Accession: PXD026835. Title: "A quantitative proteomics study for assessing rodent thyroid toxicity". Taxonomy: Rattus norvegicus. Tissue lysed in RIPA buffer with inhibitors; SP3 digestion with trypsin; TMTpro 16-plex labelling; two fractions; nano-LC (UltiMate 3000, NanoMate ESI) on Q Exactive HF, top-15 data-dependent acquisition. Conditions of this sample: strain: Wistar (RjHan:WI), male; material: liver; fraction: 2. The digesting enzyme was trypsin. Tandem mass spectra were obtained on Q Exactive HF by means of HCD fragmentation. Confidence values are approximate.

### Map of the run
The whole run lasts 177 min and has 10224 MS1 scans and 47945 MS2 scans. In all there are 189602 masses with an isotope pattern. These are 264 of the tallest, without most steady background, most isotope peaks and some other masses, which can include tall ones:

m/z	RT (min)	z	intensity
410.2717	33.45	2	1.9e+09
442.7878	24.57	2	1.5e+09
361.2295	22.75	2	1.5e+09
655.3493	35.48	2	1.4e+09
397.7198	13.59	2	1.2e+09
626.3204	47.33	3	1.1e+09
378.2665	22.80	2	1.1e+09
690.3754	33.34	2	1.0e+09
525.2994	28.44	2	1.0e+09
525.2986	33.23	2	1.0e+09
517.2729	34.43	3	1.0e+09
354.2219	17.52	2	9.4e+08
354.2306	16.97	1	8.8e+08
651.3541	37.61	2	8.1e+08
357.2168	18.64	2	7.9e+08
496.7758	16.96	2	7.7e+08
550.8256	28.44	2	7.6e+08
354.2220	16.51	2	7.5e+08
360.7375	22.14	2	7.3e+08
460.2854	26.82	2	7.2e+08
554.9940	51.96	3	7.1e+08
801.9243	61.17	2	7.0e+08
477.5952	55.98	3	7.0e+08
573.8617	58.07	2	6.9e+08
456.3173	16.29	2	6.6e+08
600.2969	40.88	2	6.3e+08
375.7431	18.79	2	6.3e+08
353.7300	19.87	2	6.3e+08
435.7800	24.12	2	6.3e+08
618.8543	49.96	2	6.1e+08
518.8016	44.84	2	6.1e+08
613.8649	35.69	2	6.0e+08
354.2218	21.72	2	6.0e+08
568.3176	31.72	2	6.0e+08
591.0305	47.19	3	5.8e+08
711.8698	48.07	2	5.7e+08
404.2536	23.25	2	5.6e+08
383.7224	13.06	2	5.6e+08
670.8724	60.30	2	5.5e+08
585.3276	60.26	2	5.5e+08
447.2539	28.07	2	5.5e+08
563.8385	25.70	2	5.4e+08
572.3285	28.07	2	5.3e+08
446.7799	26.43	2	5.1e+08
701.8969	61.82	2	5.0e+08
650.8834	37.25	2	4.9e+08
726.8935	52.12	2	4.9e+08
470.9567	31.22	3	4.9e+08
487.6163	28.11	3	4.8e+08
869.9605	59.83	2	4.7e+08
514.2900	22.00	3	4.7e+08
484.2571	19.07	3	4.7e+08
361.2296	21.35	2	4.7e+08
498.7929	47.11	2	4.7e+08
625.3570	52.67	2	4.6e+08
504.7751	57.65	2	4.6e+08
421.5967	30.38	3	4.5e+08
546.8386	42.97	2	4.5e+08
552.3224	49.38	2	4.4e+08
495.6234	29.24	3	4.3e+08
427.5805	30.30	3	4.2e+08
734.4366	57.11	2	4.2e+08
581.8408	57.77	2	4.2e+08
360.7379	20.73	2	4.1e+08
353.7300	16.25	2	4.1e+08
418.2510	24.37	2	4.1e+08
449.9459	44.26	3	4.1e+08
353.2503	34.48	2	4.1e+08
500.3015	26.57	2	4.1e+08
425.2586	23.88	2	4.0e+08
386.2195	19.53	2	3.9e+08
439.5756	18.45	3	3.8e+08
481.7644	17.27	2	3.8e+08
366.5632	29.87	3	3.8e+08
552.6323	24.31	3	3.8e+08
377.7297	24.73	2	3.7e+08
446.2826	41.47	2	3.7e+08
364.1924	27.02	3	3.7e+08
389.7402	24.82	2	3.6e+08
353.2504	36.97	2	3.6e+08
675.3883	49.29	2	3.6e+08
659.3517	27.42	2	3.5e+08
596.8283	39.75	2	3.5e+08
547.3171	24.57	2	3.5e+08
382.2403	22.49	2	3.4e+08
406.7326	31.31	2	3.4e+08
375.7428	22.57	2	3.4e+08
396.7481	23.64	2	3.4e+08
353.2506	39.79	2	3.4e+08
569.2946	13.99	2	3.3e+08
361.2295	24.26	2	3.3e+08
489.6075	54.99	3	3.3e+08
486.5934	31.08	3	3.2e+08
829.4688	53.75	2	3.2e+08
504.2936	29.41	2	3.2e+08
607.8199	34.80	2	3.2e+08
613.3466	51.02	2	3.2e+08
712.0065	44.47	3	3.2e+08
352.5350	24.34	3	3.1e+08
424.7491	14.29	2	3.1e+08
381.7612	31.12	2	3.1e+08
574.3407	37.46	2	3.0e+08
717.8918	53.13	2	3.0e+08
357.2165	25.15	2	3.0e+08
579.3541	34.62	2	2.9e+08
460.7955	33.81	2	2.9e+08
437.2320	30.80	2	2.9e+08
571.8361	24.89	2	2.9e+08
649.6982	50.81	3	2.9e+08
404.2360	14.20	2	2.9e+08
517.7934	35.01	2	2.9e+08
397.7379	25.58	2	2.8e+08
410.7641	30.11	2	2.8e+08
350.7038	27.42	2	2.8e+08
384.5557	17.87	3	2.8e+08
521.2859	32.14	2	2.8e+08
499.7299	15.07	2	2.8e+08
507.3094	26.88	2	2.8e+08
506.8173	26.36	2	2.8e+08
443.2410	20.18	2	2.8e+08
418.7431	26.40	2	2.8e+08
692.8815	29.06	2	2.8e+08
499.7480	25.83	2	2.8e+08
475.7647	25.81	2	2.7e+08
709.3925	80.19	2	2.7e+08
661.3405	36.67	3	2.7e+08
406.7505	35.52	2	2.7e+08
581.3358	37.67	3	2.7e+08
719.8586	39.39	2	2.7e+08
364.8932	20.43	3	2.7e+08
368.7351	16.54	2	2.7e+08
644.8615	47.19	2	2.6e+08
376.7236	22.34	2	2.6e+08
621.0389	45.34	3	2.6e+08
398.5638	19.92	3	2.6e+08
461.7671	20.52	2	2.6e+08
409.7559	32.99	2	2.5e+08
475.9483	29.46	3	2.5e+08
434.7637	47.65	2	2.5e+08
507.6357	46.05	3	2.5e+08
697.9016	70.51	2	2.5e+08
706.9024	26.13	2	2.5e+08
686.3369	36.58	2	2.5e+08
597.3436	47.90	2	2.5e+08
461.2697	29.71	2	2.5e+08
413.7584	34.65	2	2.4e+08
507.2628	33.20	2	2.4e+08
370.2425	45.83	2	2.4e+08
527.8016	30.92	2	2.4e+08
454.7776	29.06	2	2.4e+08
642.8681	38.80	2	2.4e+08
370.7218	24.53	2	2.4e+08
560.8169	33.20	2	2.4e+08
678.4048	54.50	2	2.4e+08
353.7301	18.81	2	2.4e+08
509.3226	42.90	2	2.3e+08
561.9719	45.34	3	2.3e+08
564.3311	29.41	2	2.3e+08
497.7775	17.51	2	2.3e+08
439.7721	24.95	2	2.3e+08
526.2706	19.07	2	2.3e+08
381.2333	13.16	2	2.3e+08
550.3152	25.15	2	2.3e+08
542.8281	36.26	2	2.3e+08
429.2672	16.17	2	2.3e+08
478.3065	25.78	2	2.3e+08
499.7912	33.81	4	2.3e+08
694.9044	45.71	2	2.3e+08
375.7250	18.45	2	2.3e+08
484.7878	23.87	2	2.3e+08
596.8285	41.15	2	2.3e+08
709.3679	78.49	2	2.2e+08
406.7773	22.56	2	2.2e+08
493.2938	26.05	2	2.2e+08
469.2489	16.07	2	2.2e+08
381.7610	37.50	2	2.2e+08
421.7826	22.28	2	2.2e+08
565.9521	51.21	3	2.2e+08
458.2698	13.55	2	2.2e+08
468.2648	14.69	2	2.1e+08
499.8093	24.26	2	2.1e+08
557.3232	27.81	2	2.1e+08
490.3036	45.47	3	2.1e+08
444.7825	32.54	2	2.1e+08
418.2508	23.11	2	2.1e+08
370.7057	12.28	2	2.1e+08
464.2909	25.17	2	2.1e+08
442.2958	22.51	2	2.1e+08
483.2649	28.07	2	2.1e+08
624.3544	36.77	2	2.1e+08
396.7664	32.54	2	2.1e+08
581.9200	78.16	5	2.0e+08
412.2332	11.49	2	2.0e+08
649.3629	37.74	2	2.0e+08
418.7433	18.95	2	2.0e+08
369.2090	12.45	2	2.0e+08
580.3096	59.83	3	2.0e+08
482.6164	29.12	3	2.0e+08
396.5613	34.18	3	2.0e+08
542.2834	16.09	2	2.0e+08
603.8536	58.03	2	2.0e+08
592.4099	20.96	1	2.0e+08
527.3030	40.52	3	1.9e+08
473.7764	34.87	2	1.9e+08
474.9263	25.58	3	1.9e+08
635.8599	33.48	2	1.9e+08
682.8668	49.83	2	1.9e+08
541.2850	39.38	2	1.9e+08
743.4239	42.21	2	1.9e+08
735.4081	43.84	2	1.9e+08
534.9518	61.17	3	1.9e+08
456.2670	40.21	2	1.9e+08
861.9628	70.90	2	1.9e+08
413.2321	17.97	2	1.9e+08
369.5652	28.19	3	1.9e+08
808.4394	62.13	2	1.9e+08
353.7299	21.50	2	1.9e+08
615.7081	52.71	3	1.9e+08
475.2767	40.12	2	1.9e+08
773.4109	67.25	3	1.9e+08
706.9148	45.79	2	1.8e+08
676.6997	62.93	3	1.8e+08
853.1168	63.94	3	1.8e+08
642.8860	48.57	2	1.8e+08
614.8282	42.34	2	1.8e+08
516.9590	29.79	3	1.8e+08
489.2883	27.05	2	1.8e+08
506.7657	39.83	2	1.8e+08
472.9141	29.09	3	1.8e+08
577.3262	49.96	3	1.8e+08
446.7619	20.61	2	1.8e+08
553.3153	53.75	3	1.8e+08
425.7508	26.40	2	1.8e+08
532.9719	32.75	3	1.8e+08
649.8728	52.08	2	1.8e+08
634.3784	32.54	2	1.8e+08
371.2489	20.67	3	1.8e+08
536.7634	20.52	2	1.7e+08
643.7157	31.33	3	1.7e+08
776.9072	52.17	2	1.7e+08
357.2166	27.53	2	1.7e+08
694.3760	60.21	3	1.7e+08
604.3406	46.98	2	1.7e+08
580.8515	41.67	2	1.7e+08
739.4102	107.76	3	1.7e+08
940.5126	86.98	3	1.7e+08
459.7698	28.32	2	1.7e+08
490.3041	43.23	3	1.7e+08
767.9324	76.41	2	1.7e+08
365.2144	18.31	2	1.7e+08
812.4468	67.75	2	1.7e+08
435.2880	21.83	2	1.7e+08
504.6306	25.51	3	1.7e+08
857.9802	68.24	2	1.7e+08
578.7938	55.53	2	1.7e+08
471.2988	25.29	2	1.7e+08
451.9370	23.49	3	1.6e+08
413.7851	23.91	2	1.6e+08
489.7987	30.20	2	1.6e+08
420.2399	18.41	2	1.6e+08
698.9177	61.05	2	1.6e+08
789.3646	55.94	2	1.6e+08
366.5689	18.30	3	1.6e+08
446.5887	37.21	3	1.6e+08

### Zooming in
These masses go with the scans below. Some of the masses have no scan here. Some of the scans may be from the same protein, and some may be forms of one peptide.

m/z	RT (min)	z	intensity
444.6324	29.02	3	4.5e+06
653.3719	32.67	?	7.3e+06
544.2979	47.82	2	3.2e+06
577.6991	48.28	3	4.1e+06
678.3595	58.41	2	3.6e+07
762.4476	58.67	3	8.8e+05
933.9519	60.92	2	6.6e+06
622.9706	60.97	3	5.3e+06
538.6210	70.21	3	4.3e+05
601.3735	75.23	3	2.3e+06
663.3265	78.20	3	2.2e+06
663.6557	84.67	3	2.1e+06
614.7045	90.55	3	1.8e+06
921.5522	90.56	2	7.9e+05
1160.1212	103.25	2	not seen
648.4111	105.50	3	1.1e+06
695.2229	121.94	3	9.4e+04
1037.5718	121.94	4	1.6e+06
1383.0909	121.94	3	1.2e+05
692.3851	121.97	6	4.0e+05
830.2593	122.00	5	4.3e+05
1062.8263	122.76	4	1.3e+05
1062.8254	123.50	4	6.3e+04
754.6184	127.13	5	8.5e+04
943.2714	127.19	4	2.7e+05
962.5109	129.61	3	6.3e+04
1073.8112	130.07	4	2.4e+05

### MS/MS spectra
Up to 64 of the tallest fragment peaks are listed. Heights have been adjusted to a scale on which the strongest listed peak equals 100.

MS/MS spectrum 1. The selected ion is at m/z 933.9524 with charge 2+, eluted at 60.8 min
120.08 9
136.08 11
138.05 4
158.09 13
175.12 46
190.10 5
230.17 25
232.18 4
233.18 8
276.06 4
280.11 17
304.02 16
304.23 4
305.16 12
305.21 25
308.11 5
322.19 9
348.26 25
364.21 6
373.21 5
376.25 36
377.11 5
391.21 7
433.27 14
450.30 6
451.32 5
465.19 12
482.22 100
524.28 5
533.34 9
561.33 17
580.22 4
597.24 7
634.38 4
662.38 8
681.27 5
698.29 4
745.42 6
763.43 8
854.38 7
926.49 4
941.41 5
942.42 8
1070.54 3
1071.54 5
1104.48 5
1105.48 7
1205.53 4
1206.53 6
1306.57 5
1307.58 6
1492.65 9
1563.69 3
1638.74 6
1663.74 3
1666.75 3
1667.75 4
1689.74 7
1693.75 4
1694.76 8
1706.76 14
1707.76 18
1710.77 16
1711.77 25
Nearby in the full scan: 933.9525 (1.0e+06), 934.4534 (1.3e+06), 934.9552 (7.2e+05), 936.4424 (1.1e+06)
Top candidate: [TMTpro]-AGQTTYSGVTDC[Carbamidomethyl]FR
Estimated confidence: confident, 99%
Peaks accounted for: 120.08 = immonium F, 136.08 = immonium Y, 158.09 = y1-NH3, 175.12 = y1, 276.06 = int. DC[Carbamidomethyl], 280.11 = int. C[Carbamidomethyl]F-CO, 305.16 = y2-NH3, 305.21 = intact tag, 308.11 = int. C[Carbamidomethyl]F, 322.19 = y2, 348.26 = a1, 376.25 = b1, 377.11 = int. TDC[Carbamidomethyl], 433.27 = b2, 465.19 = y3-NH3, 482.22 = y3, 533.34 = a3, 561.33 = b3, 580.22 = y4-NH3, 597.24 = y4, 634.38 = a4, 662.38 = b4, 681.27 = y5-NH3, 698.29 = y5, 745.42 = b5-H2O, 763.43 = b5, 854.38 = y7, 926.49 = b6, 941.41 = y8, 1070.54 = b8, 1104.48 = y9, 1105.48 = y9 isotope, 1205.53 = y10, 1206.53 = y10 isotope, 1306.57 = y11, 1307.58 = y11 isotope

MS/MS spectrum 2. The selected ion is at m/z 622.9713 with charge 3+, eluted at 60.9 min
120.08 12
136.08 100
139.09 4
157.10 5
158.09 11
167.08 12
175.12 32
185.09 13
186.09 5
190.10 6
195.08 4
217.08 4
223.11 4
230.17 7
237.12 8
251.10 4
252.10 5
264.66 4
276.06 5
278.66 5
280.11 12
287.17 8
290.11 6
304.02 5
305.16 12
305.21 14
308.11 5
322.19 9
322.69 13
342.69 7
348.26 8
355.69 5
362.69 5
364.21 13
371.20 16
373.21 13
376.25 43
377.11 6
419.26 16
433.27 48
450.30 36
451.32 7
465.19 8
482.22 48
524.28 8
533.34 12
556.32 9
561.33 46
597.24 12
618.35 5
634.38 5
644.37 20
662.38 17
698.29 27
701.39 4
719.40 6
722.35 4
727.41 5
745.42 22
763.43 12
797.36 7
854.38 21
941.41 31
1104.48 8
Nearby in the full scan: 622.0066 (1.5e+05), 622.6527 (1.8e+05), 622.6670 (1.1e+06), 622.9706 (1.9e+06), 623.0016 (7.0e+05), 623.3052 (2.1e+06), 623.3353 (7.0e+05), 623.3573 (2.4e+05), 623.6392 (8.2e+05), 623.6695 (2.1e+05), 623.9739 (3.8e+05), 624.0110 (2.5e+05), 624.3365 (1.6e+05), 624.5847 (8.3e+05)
Same neutral mass as scan 1, at another charge and at about the same time. The peaks in common include scan 1's y1, y2, y3, y4, y5, y7, y8 and y9.
Top candidate: [TMTpro]-AGQTTYSGVTDC[Carbamidomethyl]FR
Estimated confidence: confident, 99%
Peaks accounted for: 120.08 = immonium F, 136.08 = immonium Y, 157.10 = int. GV, 158.09 = y1-NH3, 175.12 = y1, 186.09 = int. GQ, 217.08 = int. TD, 223.11 = int. YS-CO, 251.10 = int. YS, 276.06 = int. DC[Carbamidomethyl], 280.11 = int. C[Carbamidomethyl]F-CO, 305.16 = y2-NH3, 305.21 = intact tag, 308.11 = int. C[Carbamidomethyl]F, 322.19 = y2, 348.26 = a1, 376.25 = b1, 377.11 = int. TDC[Carbamidomethyl], 433.27 = b2, 465.19 = y3-NH3, 482.22 = y3, 533.34 = a3, 561.33 = b3, 597.24 = y4, 634.38 = a4, 644.37 = b4-H2O, 662.38 = b4, 698.29 = y5, 745.42 = b5-H2O, 763.43 = b5, 797.36 = y6, 854.38 = y7, 941.41 = y8, 1104.48 = y9

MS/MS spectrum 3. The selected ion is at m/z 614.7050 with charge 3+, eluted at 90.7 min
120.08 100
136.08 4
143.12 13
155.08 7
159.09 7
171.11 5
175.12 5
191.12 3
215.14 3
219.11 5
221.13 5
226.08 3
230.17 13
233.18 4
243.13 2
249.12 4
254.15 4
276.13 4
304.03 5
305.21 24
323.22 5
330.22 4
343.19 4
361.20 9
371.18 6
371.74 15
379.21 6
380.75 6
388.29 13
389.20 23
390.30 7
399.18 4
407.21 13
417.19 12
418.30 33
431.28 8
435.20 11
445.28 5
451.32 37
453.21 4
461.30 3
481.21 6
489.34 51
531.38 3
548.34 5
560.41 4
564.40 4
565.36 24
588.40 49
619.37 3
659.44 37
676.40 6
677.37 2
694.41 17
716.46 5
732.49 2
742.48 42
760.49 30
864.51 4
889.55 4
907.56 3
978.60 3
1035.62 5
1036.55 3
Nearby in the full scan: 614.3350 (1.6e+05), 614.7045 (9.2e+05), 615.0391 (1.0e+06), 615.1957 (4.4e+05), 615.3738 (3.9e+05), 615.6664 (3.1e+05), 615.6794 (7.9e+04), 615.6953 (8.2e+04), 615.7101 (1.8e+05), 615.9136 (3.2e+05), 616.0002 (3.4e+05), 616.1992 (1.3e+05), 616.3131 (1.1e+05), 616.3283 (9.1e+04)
Top candidate: [TMTpro]-LAVATFAGIENK[TMTpro]
Estimated confidence: confident, 99%
Peaks accounted for: 120.08 = immonium F, 143.12 = int. AV-CO, 171.11 = int. AV, 191.12 = int. FA-CO, 215.14 = int. IE-CO, 219.11 = int. FA, 221.13 = int. TF-CO, 243.13 = int. IE, 249.12 = int. TF, 276.13 = int. FAG, 305.21 = intact tag, 390.30 = a1, 418.30 = b1, 451.32 = y1, 489.34 = b2, 548.34 = y2-NH3, 560.41 = a3, 565.36 = y2, 588.40 = b3, 659.44 = b4, 676.40 = y3-H2O, 677.37 = y3-NH3, 694.41 = y3, 732.49 = a5, 742.48 = b5-H2O, 760.49 = b5, 864.51 = y5, 889.55 = b6-H2O, 907.56 = b6, 978.60 = b7, 1035.62 = b8

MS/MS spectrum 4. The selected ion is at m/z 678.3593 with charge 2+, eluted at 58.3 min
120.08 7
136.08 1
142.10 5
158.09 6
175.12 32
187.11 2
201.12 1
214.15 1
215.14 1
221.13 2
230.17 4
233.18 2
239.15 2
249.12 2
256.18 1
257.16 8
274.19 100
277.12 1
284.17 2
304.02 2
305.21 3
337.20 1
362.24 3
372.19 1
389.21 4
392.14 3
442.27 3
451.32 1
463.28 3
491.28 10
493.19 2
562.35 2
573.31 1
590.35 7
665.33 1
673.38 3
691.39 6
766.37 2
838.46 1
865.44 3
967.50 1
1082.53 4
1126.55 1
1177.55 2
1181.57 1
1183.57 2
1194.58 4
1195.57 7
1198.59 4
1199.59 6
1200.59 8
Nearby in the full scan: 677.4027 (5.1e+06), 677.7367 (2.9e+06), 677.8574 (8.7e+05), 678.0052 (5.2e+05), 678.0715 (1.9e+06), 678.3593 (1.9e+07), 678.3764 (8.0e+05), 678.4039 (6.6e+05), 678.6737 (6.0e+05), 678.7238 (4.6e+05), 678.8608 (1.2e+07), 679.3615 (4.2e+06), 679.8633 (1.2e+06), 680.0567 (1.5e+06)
Top candidate: [TMTpro]-GEVTFEDVR
Estimated confidence: confident, 99%
Peaks accounted for: 120.08 = immonium F, 158.09 = y1-NH3, 175.12 = y1, 201.12 = int. VT, 221.13 = int. TF-CO, 249.12 = int. TF, 256.18 = y2-H2O, 257.16 = y2-NH3, 274.19 = y2, 277.12 = int. FE, 305.21 = intact tag, 362.24 = b1, 372.19 = y3-NH3, 389.21 = y3, 392.14 = int. FED, 463.28 = a2, 491.28 = b2, 493.19 = int. TFED, 562.35 = a3, 590.35 = b3, 665.33 = y5, 673.38 = b4-H2O, 691.39 = b4, 766.37 = y6, 838.46 = b5, 865.44 = y7, 967.50 = b6, 1082.53 = b7

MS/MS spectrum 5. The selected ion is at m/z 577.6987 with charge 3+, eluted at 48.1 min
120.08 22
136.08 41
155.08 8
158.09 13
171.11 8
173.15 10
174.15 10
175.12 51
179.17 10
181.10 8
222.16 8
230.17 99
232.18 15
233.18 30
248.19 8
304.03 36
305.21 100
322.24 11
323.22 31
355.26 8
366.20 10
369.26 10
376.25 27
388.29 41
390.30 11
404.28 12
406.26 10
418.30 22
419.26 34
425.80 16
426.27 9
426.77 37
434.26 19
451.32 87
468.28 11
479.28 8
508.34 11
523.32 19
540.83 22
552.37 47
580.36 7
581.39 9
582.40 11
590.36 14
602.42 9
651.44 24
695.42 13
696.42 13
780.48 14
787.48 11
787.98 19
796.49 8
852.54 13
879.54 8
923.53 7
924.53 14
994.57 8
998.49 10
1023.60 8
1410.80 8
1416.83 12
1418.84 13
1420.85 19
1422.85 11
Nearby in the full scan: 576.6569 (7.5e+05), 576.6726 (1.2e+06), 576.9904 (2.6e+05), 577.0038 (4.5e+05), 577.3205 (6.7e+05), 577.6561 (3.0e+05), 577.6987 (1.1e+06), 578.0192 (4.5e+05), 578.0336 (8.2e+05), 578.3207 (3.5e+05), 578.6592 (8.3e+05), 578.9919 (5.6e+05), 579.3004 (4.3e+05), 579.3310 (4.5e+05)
Top candidate: [TMTpro]-K[TMTpro]DVEVTK[TMTpro]
Estimated confidence: confident, 99%
Peaks accounted for: 305.21 = intact tag, 369.26 = b1²⁺, 426.77 = b2²⁺, 451.32 = y1, 540.83 = b4²⁺, 552.37 = y2, 590.36 = b5²⁺, 651.44 = y3, 780.48 = y4, 852.54 = b2, 879.54 = y5, 994.57 = y6

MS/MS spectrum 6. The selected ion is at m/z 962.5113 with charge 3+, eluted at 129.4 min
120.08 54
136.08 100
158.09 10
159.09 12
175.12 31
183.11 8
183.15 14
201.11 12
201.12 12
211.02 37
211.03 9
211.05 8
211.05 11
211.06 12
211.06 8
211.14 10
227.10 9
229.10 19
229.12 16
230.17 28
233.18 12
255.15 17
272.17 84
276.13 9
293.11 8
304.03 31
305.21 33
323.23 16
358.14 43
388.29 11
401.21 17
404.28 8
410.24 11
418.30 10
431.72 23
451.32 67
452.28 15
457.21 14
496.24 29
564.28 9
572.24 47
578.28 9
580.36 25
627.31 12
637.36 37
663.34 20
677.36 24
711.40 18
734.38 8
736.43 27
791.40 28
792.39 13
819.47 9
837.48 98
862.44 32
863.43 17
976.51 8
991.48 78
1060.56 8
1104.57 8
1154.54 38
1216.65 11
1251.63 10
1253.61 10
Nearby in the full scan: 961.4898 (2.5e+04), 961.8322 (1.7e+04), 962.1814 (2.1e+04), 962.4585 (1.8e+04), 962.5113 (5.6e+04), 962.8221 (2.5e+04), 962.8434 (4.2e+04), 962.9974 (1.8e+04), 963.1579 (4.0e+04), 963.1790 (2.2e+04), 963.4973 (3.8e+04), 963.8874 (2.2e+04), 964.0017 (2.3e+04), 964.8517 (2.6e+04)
Top candidate: [TMTpro]-FGQVTPMEVDILFQLADLYEPR
Estimated confidence: confident, 99%
Peaks accounted for: 120.08 = immonium F, 136.08 = immonium Y, 158.09 = y1-NH3, 175.12 = y1, 255.15 = y2-NH3, 272.17 = y2, 305.21 = intact tag, 358.14 = int. PME, 401.21 = y3, 452.28 = b1, 457.21 = int. PMEV, 564.28 = y4, 572.24 = int. PMEVD, 637.36 = b3, 677.36 = y5, 736.43 = b4, 792.39 = y6, 819.47 = b5-H2O, 837.48 = b5, 863.43 = y7, 976.51 = y8, 1104.57 = y9, 1251.63 = y10

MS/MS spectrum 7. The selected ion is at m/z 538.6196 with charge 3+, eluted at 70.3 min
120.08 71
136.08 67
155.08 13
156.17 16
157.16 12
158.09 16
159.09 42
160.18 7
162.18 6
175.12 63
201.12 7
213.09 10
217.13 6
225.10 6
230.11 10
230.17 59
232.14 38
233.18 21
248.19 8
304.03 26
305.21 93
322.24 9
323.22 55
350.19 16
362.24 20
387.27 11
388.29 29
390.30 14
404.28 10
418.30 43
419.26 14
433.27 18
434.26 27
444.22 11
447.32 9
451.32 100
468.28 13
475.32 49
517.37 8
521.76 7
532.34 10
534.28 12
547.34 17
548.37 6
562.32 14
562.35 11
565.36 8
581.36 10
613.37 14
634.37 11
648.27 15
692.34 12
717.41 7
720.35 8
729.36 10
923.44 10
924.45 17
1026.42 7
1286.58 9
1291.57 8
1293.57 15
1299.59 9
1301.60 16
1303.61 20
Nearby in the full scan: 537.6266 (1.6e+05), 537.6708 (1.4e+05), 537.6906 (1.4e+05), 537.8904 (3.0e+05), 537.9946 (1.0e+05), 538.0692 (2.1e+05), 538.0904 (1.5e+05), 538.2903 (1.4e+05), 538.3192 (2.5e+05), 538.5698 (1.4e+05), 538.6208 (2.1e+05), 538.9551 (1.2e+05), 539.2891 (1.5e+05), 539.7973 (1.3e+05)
Top candidate: [TMTpro]-ELSTSVTFPDGR via the M+1 peak
Estimated confidence: probable, 90%
Peaks accounted for: 120.08 = immonium F, 158.09 = y1-NH3, 175.12 = y1, 232.14 = y2, 305.21 = intact tag, 434.26 = b1, 444.22 = y4, 547.34 = b2, 634.37 = b3, 692.34 = y6, 717.41 = b4-H2O

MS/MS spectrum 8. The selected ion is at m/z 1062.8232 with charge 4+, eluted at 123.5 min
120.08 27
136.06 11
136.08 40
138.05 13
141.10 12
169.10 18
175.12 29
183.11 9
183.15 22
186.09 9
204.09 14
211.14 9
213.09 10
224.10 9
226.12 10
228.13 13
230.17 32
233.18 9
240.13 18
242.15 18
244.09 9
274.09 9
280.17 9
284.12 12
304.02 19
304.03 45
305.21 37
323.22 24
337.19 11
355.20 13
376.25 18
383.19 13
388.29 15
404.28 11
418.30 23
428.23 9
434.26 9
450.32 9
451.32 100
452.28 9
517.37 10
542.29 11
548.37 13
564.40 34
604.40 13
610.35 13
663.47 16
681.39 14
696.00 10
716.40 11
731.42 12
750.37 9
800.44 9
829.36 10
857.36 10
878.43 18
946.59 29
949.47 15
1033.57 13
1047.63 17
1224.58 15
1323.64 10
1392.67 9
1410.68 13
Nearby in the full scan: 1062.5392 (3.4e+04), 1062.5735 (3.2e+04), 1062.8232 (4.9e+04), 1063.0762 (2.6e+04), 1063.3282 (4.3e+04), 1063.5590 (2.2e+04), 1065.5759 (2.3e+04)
Top candidate: [TMTpro]-ASFANEDGQVSPGSLLLAGAIAGMPAASLVTPADVIK[TMTpro]T
Estimated confidence: possible, 60%
Peaks accounted for: 120.08 = immonium F, 305.21 = intact tag, 376.25 = b1, 610.35 = b3, 681.39 = b4, 1047.63 = y7, 1224.58 = b9, 1323.64 = b10, 1392.67 = b11-H2O, 1410.68 = b11

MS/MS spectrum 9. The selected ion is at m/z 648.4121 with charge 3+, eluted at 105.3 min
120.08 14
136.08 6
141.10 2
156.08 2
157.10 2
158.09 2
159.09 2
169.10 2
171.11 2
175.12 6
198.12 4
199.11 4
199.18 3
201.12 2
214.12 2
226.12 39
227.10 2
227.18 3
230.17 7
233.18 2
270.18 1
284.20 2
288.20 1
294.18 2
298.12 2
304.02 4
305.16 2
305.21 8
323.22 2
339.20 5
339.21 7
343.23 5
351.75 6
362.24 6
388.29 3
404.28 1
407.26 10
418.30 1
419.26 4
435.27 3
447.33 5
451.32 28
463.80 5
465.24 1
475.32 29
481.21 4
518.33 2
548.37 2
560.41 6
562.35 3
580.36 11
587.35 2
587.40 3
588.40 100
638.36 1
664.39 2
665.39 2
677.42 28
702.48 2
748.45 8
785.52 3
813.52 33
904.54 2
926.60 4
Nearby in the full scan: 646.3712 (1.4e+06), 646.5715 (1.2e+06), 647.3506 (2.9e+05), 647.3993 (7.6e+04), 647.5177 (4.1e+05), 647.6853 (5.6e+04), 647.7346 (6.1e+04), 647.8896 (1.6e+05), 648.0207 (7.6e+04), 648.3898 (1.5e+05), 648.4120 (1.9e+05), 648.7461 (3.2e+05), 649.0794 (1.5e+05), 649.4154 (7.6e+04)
Top candidate: [TMTpro]-GLLPQLLGVAPEK[TMTpro]
Estimated confidence: likely, 70%
Other candidates: [TMTpro]-GLIPQLIGVAPEK[TMTpro], unlikely, 30%
The I/L forms fit the peaks equally well.
Fragments explained for the first candidate: 141.10 = int. AP-CO, 157.10 = int. GV, 169.10 = int. AP, 171.11 = int. LG, 198.12 = int. PQ-CO, 199.11 = int. PE-CO, 199.18 = int. LL-CO, 226.12 = int. PQ, 227.10 = int. PE, 227.18 = int. LL, 270.18 = int. LGV, 284.20 = int. LLG, 305.21 = intact tag, 339.20 = int. LPQ, 339.21 = y3²⁺, 362.24 = b1, 447.33 = a2, 451.32 = y1, 475.32 = b2, 560.41 = a3, 562.35 = y2-H2O, 580.36 = y2, 588.40 = b3, 677.42 = y3, 748.45 = y4, 785.52 = a5, 813.52 = b5, 904.54 = y6, 926.60 = b6

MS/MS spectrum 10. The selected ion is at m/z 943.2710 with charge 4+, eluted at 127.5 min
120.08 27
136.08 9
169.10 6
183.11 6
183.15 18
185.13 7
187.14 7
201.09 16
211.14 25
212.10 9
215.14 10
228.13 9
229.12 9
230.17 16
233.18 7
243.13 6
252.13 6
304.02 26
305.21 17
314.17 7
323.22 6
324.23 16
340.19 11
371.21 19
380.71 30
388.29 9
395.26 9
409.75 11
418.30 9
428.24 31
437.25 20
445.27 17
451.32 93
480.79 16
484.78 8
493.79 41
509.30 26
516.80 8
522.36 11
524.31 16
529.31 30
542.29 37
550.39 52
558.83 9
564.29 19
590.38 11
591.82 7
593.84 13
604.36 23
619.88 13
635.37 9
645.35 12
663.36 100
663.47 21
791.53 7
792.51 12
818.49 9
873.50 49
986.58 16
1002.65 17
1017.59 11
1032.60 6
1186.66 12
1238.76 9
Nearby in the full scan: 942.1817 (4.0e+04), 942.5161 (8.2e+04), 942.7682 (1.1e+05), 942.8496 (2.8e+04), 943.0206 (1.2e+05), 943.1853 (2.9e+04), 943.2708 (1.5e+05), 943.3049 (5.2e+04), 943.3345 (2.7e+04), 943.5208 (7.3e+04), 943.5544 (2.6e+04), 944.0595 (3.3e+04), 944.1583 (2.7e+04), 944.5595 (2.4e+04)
Top candidate: [TMTpro]-DGSVPLLAEIFAGGC[Carbamidomethyl]AGGSQVIFTNPLEIVK[TMTpro] via the M+2 peak
Estimated confidence: probable, 90%
Peaks accounted for: 120.08 = immonium F, 305.21 = intact tag, 314.17 = int. LAE, 324.23 = int. PLL, 340.19 = int. PLE, 395.26 = int. PLLA, 451.32 = y1, 524.31 = int. PLLAE, 550.39 = y2, 564.29 = b3, 635.37 = a4, 645.35 = b4-H2O, 663.36 = b4, 663.47 = y3, 792.51 = y4, 873.50 = b6, 986.58 = b7, 1002.65 = y6, 1186.66 = b9

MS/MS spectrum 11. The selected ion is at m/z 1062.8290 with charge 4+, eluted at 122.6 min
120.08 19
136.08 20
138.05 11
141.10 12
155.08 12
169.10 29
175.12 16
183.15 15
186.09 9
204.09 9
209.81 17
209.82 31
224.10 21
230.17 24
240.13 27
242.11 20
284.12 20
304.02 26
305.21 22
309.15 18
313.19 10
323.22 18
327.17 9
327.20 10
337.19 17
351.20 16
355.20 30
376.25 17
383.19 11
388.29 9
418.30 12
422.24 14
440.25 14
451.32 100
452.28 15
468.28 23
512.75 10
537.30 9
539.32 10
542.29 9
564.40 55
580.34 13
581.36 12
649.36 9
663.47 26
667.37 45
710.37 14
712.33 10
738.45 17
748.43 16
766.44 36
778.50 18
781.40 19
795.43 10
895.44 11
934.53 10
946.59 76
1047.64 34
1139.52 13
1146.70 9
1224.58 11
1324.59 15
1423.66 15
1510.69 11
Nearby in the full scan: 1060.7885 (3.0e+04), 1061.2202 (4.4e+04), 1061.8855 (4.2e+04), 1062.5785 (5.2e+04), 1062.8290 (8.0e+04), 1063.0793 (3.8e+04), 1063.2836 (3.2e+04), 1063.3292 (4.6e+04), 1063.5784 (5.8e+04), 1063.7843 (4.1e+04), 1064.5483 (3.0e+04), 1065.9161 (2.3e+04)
Top candidate: [TMTpro]-ASFANEDGQVSPGSLLLAGAIAGMPAASLVTPADVIK[TMTpro]T
Estimated confidence: possible, 60%
Peaks accounted for: 120.08 = immonium F, 305.21 = intact tag, 376.25 = b1, 795.43 = b5, 1047.64 = y7, 1224.58 = b9

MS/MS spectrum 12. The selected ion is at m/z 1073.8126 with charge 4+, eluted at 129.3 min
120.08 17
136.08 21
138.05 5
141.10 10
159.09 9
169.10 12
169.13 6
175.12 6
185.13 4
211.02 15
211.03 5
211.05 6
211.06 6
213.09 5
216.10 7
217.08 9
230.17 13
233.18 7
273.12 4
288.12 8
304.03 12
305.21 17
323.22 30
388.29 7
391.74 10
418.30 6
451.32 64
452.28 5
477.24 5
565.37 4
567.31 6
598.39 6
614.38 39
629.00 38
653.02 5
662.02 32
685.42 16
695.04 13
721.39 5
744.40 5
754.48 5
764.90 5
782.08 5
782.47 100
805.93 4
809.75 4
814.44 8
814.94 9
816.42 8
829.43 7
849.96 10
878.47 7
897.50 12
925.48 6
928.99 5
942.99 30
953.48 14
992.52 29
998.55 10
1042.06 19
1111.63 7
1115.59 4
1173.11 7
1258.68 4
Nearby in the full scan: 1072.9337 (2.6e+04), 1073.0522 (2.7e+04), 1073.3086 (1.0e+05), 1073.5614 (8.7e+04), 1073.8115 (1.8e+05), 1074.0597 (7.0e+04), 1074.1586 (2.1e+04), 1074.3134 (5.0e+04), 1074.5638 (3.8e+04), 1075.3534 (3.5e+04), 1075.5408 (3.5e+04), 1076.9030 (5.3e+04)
Top candidate: [TMTpro]-DK[TMTpro]WEQLAGQDSSIEIFQHISLM[Oxidation]TLDTVMK[TMTpro]
Estimated confidence: possible, 50%
Peaks accounted for: 120.08 = immonium F, 159.09 = immonium W, 305.21 = intact tag, 391.74 = y4²⁺, 451.32 = y1, 662.02 = y14³⁺, 721.39 = y10-NH3²⁺, 782.47 = y4, 897.50 = y5, 925.48 = b11-NH3²⁺, 992.52 = y14²⁺, 1111.63 = y7, 1258.68 = y8

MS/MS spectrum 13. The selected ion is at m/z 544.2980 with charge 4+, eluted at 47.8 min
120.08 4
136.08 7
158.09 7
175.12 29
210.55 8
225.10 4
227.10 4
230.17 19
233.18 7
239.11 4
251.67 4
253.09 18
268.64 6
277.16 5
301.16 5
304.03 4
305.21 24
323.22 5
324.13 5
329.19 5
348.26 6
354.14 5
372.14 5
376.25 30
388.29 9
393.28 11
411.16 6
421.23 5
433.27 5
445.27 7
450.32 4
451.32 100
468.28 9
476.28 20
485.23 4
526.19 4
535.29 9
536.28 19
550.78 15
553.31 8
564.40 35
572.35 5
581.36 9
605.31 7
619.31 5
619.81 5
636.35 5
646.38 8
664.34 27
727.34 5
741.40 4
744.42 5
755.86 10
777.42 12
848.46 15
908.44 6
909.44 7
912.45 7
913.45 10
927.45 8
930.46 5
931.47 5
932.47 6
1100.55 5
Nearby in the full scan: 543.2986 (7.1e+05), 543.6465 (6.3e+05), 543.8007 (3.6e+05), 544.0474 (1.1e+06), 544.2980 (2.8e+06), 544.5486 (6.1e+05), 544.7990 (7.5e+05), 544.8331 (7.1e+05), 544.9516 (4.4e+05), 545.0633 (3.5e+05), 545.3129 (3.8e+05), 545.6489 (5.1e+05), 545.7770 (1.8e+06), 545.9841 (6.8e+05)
Top candidate: [TMTpro]-AC[Carbamidomethyl]QLAHDHTDGVIK[TMTpro] via the M+1 peak
Estimated confidence: confident, 99%
Peaks accounted for: 225.10 = int. HD-CO, 239.11 = int. HT, 253.09 = int. HD, 305.21 = intact tag, 324.13 = int. AHD, 348.26 = a1, 354.14 = int. DHT, 376.25 = b1, 411.16 = int. HTDG, 451.32 = y1, 485.23 = b10³⁺, 536.28 = b2, 550.78 = b7²⁺, 564.40 = y2, 619.31 = b8²⁺, 619.81 = b8²⁺ isotope, 636.35 = a3, 664.34 = b3, 727.34 = b10²⁺, 755.86 = b11²⁺, 777.42 = b4, 848.46 = b5, 1100.55 = b7

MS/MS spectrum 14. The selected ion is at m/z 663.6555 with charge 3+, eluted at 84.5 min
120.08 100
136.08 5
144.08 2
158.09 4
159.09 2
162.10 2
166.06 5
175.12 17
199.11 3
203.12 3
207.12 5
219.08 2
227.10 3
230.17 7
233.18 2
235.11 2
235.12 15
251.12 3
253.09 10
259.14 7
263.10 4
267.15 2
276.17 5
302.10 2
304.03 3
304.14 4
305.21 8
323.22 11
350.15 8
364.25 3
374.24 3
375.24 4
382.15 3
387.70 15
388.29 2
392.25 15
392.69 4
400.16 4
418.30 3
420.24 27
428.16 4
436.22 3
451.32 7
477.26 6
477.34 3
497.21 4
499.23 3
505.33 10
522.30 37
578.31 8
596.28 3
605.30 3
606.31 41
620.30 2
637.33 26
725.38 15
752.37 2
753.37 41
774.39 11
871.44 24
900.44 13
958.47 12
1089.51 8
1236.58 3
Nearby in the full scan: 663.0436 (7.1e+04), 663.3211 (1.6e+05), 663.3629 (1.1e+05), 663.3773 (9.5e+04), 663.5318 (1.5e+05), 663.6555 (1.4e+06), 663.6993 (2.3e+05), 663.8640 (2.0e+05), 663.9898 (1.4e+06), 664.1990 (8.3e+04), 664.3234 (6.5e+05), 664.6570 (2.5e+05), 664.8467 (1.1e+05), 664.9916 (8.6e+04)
Top candidate: [TMTpro]-N[Deamidated]GEFFMSPHDFVTR
Estimated confidence: confident, 99%
Peaks accounted for: 120.08 = immonium F, 158.09 = y1-NH3, 175.12 = y1, 207.12 = int. PH-CO, 219.08 = int. MS, 235.11 = int. DF-CO, 235.12 = int. PH, 253.09 = int. HD, 259.14 = y2-NH3, 263.10 = int. DF, 276.17 = y2, 305.21 = intact tag, 350.15 = int. PHD, 375.24 = y3, 387.70 = y6²⁺, 392.25 = a1, 400.16 = int. HDF, 420.24 = b1, 436.22 = y7²⁺, 477.26 = b2, 497.21 = int. PHDF, 499.23 = int. HDFV, 522.30 = y4, 578.31 = a3, 596.28 = int. PHDFV, 606.31 = b3, 620.30 = y5-NH3, 637.33 = y5, 725.38 = a4, 753.37 = b4, 774.39 = y6, 871.44 = y7, 900.44 = b5, 958.47 = y8, 1089.51 = y9, 1236.58 = y10

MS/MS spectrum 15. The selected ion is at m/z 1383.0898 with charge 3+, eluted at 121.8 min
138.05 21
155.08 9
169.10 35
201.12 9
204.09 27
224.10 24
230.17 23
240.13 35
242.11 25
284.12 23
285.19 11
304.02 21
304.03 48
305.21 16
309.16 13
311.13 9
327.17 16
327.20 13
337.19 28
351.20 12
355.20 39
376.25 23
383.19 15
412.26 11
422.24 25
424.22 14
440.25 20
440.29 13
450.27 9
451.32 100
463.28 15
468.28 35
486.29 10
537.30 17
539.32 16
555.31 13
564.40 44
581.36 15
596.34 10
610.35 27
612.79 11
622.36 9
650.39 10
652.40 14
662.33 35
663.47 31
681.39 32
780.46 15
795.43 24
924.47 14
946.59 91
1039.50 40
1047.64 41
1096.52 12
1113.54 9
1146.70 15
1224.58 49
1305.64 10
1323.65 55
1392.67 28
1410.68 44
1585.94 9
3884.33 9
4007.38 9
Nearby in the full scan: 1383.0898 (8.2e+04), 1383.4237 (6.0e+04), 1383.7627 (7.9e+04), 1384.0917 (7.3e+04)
Top candidate: [TMTpro]-ASFANEDGQVSPGSLLLAGAIAGMPAASLVTPADVIK[TMTpro]
Estimated confidence: confident, 99%
Peaks accounted for: 155.08 = int. PG, 169.10 = int. PA, 201.12 = int. SL, 224.10 = int. SPG-H2O, 240.13 = int. PAA, 242.11 = int. SPG, 284.12 = int. PAD, 305.21 = intact tag, 327.17 = int. PAAS, 355.20 = int. PGSL, 376.25 = b1, 383.19 = int. PADV, 440.25 = int. PAASL, 451.32 = y1, 463.28 = b2, 468.28 = int. PGSLL, 539.32 = int. PAASLV, 564.40 = y2, 581.36 = int. PGSLLL, 610.35 = b3, 663.47 = y3, 681.39 = b4, 795.43 = b5, 924.47 = b6, 946.59 = y6, 1039.50 = b7, 1047.64 = y7, 1096.52 = b8, 1146.70 = y8, 1224.58 = b9, 1305.64 = b10-H2O, 1323.65 = b10, 1392.67 = b11-H2O, 1410.68 = b11, 1585.94 = y13

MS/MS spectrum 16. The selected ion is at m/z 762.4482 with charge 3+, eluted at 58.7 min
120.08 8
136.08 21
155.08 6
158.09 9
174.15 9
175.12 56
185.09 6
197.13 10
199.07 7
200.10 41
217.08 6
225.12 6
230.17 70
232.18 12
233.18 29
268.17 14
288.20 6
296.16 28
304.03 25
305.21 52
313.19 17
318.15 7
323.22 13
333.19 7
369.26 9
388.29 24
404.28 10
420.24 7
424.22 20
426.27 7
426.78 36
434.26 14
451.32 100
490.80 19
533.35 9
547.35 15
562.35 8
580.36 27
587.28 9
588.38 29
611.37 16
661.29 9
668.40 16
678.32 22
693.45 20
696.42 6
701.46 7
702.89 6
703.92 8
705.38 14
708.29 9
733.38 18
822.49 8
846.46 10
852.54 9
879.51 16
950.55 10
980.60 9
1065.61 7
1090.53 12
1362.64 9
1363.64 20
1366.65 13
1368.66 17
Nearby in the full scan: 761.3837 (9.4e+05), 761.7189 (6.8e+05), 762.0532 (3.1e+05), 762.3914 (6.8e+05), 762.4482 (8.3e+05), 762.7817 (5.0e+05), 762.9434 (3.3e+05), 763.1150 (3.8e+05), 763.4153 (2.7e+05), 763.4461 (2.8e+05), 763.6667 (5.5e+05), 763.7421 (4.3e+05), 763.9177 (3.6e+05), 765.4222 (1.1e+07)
Top candidate: [TMTpro]-K[TMTpro]DQLQNAGELEK[TMTpro]
Estimated confidence: confident, 99%
Peaks accounted for: 305.21 = intact tag, 369.26 = b1²⁺, 426.78 = b2²⁺, 451.32 = y1, 490.80 = b3²⁺, 547.35 = b4²⁺, 562.35 = y2-H2O, 580.36 = y2, 611.37 = b5²⁺, 668.40 = b6²⁺, 693.45 = y3, 703.92 = b7²⁺, 822.49 = y4, 852.54 = b2, 879.51 = y5, 950.55 = y6, 980.60 = b3

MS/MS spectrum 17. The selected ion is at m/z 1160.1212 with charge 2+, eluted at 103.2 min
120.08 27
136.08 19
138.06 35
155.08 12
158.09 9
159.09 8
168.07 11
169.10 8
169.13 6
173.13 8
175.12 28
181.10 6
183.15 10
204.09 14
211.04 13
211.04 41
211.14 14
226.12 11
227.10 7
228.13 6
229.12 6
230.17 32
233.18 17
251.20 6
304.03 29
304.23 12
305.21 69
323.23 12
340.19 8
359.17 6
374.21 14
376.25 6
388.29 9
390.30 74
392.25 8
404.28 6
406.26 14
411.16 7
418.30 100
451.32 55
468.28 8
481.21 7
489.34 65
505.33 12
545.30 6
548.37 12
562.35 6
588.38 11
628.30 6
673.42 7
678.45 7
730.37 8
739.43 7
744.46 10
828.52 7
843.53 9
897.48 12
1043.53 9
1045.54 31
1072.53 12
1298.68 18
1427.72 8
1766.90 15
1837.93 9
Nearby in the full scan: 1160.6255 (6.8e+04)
Top candidate: [TMTpro]-IAPLEEGM[Oxidation]LPFNLAEAQR
Estimated confidence: probable, 90%
Peaks accounted for: 120.08 = immonium F, 158.09 = y1-NH3, 175.12 = y1, 305.21 = intact tag, 340.19 = int. PLE, 359.17 = int. PFN, 374.21 = y3, 390.30 = a1, 418.30 = b1, 489.34 = b2, 828.52 = b5, 1045.54 = y9, 1298.68 = y12-CH4SO, 1427.72 = y13-CH4SO, 1766.90 = y16-CH4SO

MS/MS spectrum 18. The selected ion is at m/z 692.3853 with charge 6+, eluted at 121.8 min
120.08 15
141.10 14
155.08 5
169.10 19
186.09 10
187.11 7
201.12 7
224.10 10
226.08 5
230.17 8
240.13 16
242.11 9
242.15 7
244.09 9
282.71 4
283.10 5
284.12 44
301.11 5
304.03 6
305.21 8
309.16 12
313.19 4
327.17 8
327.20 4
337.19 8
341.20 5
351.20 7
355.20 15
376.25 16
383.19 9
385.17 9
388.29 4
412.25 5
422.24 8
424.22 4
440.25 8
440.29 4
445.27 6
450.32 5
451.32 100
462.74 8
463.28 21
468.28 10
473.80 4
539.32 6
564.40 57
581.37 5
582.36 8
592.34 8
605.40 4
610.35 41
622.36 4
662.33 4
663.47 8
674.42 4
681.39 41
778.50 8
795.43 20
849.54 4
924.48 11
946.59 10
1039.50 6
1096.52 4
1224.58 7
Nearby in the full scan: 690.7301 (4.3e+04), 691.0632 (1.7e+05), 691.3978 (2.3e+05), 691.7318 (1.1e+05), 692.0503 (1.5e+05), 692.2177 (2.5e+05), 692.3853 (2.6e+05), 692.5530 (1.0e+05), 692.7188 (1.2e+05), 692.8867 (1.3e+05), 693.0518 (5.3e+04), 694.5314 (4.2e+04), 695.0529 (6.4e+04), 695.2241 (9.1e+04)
Top candidate: [TMTpro]-ASFANEDGQVSPGSLLLAGAIAGMPAASLVTPADVIK[TMTpro] via the M+2 peak
Estimated confidence: probable, 90%
Peaks accounted for: 120.08 = immonium F, 141.10 = int. PA-CO, 155.08 = int. PG, 169.10 = int. PA, 186.09 = int. AN, 187.11 = int. VS, 201.12 = int. SL, 224.10 = int. SPG-H2O, 226.08 = int. NE-H2O, 240.13 = int. PAA, 242.11 = int. SPG, 242.15 = int. LAG, 244.09 = int. NE, 282.71 = y2²⁺, 284.12 = int. PAD, 301.11 = int. DGQ, 305.21 = intact tag, 313.19 = int. LAGA, 327.17 = int. PAAS, 355.20 = int. PGSL, 376.25 = b1, 383.19 = int. PADV, 385.17 = int. TPAD, 440.25 = int. PAASL, 445.27 = b2-H2O, 451.32 = y1, 463.28 = b2, 468.28 = int. PGSLL, 473.80 = y6²⁺, 539.32 = int. PAASLV, 564.40 = y2, 581.37 = int. PGSLLL, 582.36 = a3, 592.34 = b3-H2O, 610.35 = b3, 663.47 = y3, 681.39 = b4, 778.50 = y4, 795.43 = b5, 849.54 = y5, 924.48 = b6, 946.59 = y6, 1039.50 = b7, 1096.52 = b8, 1224.58 = b9

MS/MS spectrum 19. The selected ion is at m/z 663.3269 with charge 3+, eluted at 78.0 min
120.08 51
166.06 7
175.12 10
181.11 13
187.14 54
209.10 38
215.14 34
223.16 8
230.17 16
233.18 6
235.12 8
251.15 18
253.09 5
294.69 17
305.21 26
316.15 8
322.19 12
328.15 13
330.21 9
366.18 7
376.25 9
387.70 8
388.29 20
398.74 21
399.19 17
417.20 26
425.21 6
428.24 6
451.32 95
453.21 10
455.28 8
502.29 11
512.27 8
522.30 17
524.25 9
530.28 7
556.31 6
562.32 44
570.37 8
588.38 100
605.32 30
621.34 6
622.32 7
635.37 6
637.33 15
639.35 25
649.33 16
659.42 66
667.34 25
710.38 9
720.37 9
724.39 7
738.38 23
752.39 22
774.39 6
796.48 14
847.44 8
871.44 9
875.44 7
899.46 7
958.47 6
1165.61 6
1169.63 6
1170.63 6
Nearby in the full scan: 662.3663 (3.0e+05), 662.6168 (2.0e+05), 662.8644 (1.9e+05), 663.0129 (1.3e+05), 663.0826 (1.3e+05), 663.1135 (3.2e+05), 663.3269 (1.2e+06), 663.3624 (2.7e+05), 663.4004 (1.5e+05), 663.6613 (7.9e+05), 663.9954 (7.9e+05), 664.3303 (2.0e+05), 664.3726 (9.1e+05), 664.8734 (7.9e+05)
Compared with scan 14, this peptide measures about 0.99 Da lighter. The peaks in common include that scan's y1, y4, y5, y6, y6²⁺, y7 and y8. Moved by the same mass: that scan's b3 to 605.32, b4 to 752.39, b5 to 899.46.
Top candidate: [TMTpro]-NGEFFMSPHDFVTR
Estimated confidence: confident, 99%
Peaks accounted for: 120.08 = immonium F, 175.12 = y1, 305.21 = intact tag, 387.70 = y6²⁺, 522.30 = y4, 605.32 = b3, 637.33 = y5, 724.39 = a4, 752.39 = b4, 774.39 = y6, 871.44 = y7, 899.46 = b5, 958.47 = y8

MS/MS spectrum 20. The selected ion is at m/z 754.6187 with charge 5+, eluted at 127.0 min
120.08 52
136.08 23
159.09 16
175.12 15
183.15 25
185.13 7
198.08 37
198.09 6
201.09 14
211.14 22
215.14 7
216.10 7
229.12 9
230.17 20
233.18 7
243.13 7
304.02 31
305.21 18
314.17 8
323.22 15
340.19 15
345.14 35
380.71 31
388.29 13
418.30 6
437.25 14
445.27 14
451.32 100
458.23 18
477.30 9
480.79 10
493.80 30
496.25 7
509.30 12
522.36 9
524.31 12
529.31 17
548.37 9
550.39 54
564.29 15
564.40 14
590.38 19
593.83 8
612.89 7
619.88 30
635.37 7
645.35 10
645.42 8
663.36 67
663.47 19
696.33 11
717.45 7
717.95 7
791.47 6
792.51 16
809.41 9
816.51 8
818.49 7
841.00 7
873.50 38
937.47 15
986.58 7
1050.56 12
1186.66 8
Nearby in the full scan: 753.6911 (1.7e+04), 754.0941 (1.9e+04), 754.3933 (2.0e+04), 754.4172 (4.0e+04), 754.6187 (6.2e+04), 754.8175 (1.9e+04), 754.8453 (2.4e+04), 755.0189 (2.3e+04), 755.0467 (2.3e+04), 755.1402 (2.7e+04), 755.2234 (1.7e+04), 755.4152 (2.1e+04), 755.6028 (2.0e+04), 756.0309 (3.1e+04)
Top candidate: [TMTpro]-DGSVPLLAEIFAGGC[Carbamidomethyl]AGGSQVIFTNPLEIVK[TMTpro] via the M+1 peak
Estimated confidence: probable, 90%
Peaks accounted for: 120.08 = immonium F, 305.21 = intact tag, 314.17 = int. LAE, 340.19 = int. PLE, 451.32 = y1, 524.31 = int. PLLAE, 550.39 = y2, 564.29 = b3, 635.37 = a4, 645.35 = b4-H2O, 663.36 = b4, 663.47 = y3, 792.51 = y4, 873.50 = b6, 986.58 = b7, 1186.66 = b9

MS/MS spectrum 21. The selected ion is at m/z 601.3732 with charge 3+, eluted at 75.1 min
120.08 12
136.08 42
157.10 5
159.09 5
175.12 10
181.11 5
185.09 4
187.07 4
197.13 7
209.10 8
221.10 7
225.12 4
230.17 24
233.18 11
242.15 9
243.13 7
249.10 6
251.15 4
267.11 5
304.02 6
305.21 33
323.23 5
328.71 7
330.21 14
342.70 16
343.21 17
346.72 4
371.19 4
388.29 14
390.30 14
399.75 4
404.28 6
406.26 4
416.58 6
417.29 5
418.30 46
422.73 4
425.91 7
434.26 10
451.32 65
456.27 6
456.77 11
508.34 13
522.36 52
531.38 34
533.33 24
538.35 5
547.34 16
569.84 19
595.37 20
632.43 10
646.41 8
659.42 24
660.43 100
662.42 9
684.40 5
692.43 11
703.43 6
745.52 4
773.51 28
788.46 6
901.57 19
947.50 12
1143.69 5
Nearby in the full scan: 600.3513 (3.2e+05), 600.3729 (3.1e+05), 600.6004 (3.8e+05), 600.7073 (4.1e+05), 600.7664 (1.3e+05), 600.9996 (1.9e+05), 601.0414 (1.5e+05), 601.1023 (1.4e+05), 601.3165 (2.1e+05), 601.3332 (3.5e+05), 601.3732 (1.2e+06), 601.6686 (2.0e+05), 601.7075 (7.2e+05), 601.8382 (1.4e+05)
Top candidate: [TMTpro]-LLEIQLEHAK[TMTpro]
Estimated confidence: confident, 99%
Peaks accounted for: 181.11 = int. HA-CO, 209.10 = int. HA, 225.12 = int. LE-H2O, 242.15 = int. IQ, 243.13 = int. LE, 249.10 = int. EH-H2O, 267.11 = int. EH, 305.21 = intact tag, 330.21 = y3²⁺, 371.19 = int. EIQ, 390.30 = a1, 418.30 = b1, 451.32 = y1, 522.36 = y2, 531.38 = b2, 595.37 = precursor-H2O³⁺, 632.43 = a3, 659.42 = y3, 660.43 = b3, 684.40 = y9-NH3²⁺, 745.52 = a4, 773.51 = b4, 788.46 = y4, 901.57 = b5, 1143.69 = b7

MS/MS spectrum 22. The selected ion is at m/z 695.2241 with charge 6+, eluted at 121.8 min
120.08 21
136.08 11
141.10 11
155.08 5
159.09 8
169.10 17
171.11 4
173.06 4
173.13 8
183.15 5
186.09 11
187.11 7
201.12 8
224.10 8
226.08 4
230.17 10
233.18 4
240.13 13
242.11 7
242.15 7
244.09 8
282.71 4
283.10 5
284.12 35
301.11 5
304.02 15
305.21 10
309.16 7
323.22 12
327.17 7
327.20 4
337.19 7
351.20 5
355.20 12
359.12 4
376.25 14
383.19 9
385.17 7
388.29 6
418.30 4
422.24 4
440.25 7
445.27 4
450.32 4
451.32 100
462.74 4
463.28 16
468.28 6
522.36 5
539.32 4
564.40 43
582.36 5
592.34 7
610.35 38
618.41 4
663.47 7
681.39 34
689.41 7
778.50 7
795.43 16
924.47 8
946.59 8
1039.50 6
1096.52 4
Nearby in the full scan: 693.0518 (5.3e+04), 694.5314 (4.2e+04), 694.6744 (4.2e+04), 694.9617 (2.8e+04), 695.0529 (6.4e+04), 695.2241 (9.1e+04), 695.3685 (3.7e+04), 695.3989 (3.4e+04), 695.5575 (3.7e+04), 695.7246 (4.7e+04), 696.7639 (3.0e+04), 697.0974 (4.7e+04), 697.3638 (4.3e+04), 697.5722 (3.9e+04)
Top candidate: [TMTpro]-ASFANEDGQVSPGSLLLAGAIAGM[Oxidation]PAASLVTPADVIK[TMTpro] via the M+3 peak
Estimated confidence: probable, 85%
Peaks accounted for: 120.08 = immonium F, 141.10 = int. PA-CO, 155.08 = int. PG, 169.10 = int. PA, 173.06 = int. DG, 173.13 = int. SL-CO, 186.09 = int. AN, 187.11 = int. VS, 201.12 = int. SL, 224.10 = int. SPG-H2O, 226.08 = int. NE-H2O, 240.13 = int. PAA, 242.11 = int. SPG, 242.15 = int. LAG, 244.09 = int. NE, 282.71 = y2²⁺, 284.12 = int. PAD, 301.11 = int. DGQ, 305.21 = intact tag, 327.17 = int. PAAS, 355.20 = int. PGSL, 359.12 = int. NED, 376.25 = b1, 383.19 = int. PADV, 385.17 = int. TPAD, 440.25 = int. PAASL, 445.27 = b2-H2O, 451.32 = y1, 463.28 = b2, 468.28 = int. PGSLL, 539.32 = int. PAASLV, 564.40 = y2, 582.36 = a3, 592.34 = b3-H2O, 610.35 = b3, 663.47 = y3, 681.39 = b4, 778.50 = y4, 795.43 = b5, 924.47 = b6, 946.59 = y6, 1039.50 = b7, 1096.52 = b8

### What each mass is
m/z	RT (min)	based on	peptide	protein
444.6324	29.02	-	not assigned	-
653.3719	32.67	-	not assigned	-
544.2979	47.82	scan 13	[TMTpro]-AC[Carbamidomethyl]QLAHDHTDGVIK[TMTpro] via the M+1 peak	Cyp4a10
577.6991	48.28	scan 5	[TMTpro]-K[TMTpro]DVEVTK[TMTpro]	Slc25a13
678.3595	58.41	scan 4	[TMTpro]-GEVTFEDVR	Slc25a13
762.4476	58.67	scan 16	[TMTpro]-K[TMTpro]DQLQNAGELEK[TMTpro]	Cyp4a10
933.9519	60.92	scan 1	[TMTpro]-AGQTTYSGVTDC[Carbamidomethyl]FR	Slc25a13
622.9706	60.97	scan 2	[TMTpro]-AGQTTYSGVTDC[Carbamidomethyl]FR	Slc25a13
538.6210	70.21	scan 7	[TMTpro]-ELSTSVTFPDGR via the M+1 peak	Cyp4a10
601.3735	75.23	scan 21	[TMTpro]-LLEIQLEHAK[TMTpro]	Slc25a13
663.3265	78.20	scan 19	[TMTpro]-NGEFFMSPHDFVTR	Slc25a13
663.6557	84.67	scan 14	[TMTpro]-N[Deamidated]GEFFMSPHDFVTR	Slc25a13
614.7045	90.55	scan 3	[TMTpro]-LAVATFAGIENK[TMTpro]	Slc25a13
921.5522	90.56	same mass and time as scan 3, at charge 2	[TMTpro]-LAVATFAGIENK[TMTpro]	Slc25a13
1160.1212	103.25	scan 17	[TMTpro]-IAPLEEGM[Oxidation]LPFNLAEAQR	Slc25a13
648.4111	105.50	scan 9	[TMTpro]-GLLPQLLGVAPEK[TMTpro] (I or L uncertain)	Slc25a13 (or a close relative)
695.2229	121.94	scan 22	[TMTpro]-ASFANEDGQVSPGSLLLAGAIAGM[Oxidation]PAASLVTPADVIK[TMTpro] via the M+3 peak	Slc25a13
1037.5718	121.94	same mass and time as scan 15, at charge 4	[TMTpro]-ASFANEDGQVSPGSLLLAGAIAGMPAASLVTPADVIK[TMTpro]	Slc25a13
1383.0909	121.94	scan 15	[TMTpro]-ASFANEDGQVSPGSLLLAGAIAGMPAASLVTPADVIK[TMTpro]	Slc25a13
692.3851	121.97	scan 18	[TMTpro]-ASFANEDGQVSPGSLLLAGAIAGMPAASLVTPADVIK[TMTpro] via the M+2 peak	Slc25a13
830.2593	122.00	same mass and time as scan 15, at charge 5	[TMTpro]-ASFANEDGQVSPGSLLLAGAIAGMPAASLVTPADVIK[TMTpro]	Slc25a13
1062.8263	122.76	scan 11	[TMTpro]-ASFANEDGQVSPGSLLLAGAIAGMPAASLVTPADVIK[TMTpro]T (uncertain)	Slc25a13, if the peptide is right
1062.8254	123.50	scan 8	[TMTpro]-ASFANEDGQVSPGSLLLAGAIAGMPAASLVTPADVIK[TMTpro]T (uncertain)	Slc25a13, if the peptide is right
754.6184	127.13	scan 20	[TMTpro]-DGSVPLLAEIFAGGC[Carbamidomethyl]AGGSQVIFTNPLEIVK[TMTpro] via the M+1 peak	Slc25a13
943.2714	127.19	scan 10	[TMTpro]-DGSVPLLAEIFAGGC[Carbamidomethyl]AGGSQVIFTNPLEIVK[TMTpro] via the M+2 peak	Slc25a13
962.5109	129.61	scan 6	[TMTpro]-FGQVTPMEVDILFQLADLYEPR	Slc25a13
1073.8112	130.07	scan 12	[TMTpro]-DK[TMTpro]WEQLAGQDSSIEIFQHISLM[Oxidation]TLDTVMK[TMTpro] (only a guess)	Cyp4a10, if the peptide is right

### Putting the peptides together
- Scans 1, 2, 3, 4, 5, 6, 9, 10, 14, 15, 17, 18, 19, 20, 21 and 22: 11 peptides of Electrogenic aspartate/glutamate antiporter SLC25A13, mitochondrial (Slc25a13, F1LZW6). These scans cover residues 30-43, 105-113, 155-164, 245-251, 261-282, 293-310, 394-406, 424-454, 510-546, 555-568 and 643-654 of its 676 residues. 1 of the peptides could also come from a close relative. Scans 8 and 11 may belong here too.
- Scans 7, 13 and 16: 3 peptides of Cytochrome P450 4A10 (Cyp4a10, P08516). These scans cover residues 254-267, 270-281 and 391-402 of its 509 residues. Scan 12 may belong here too.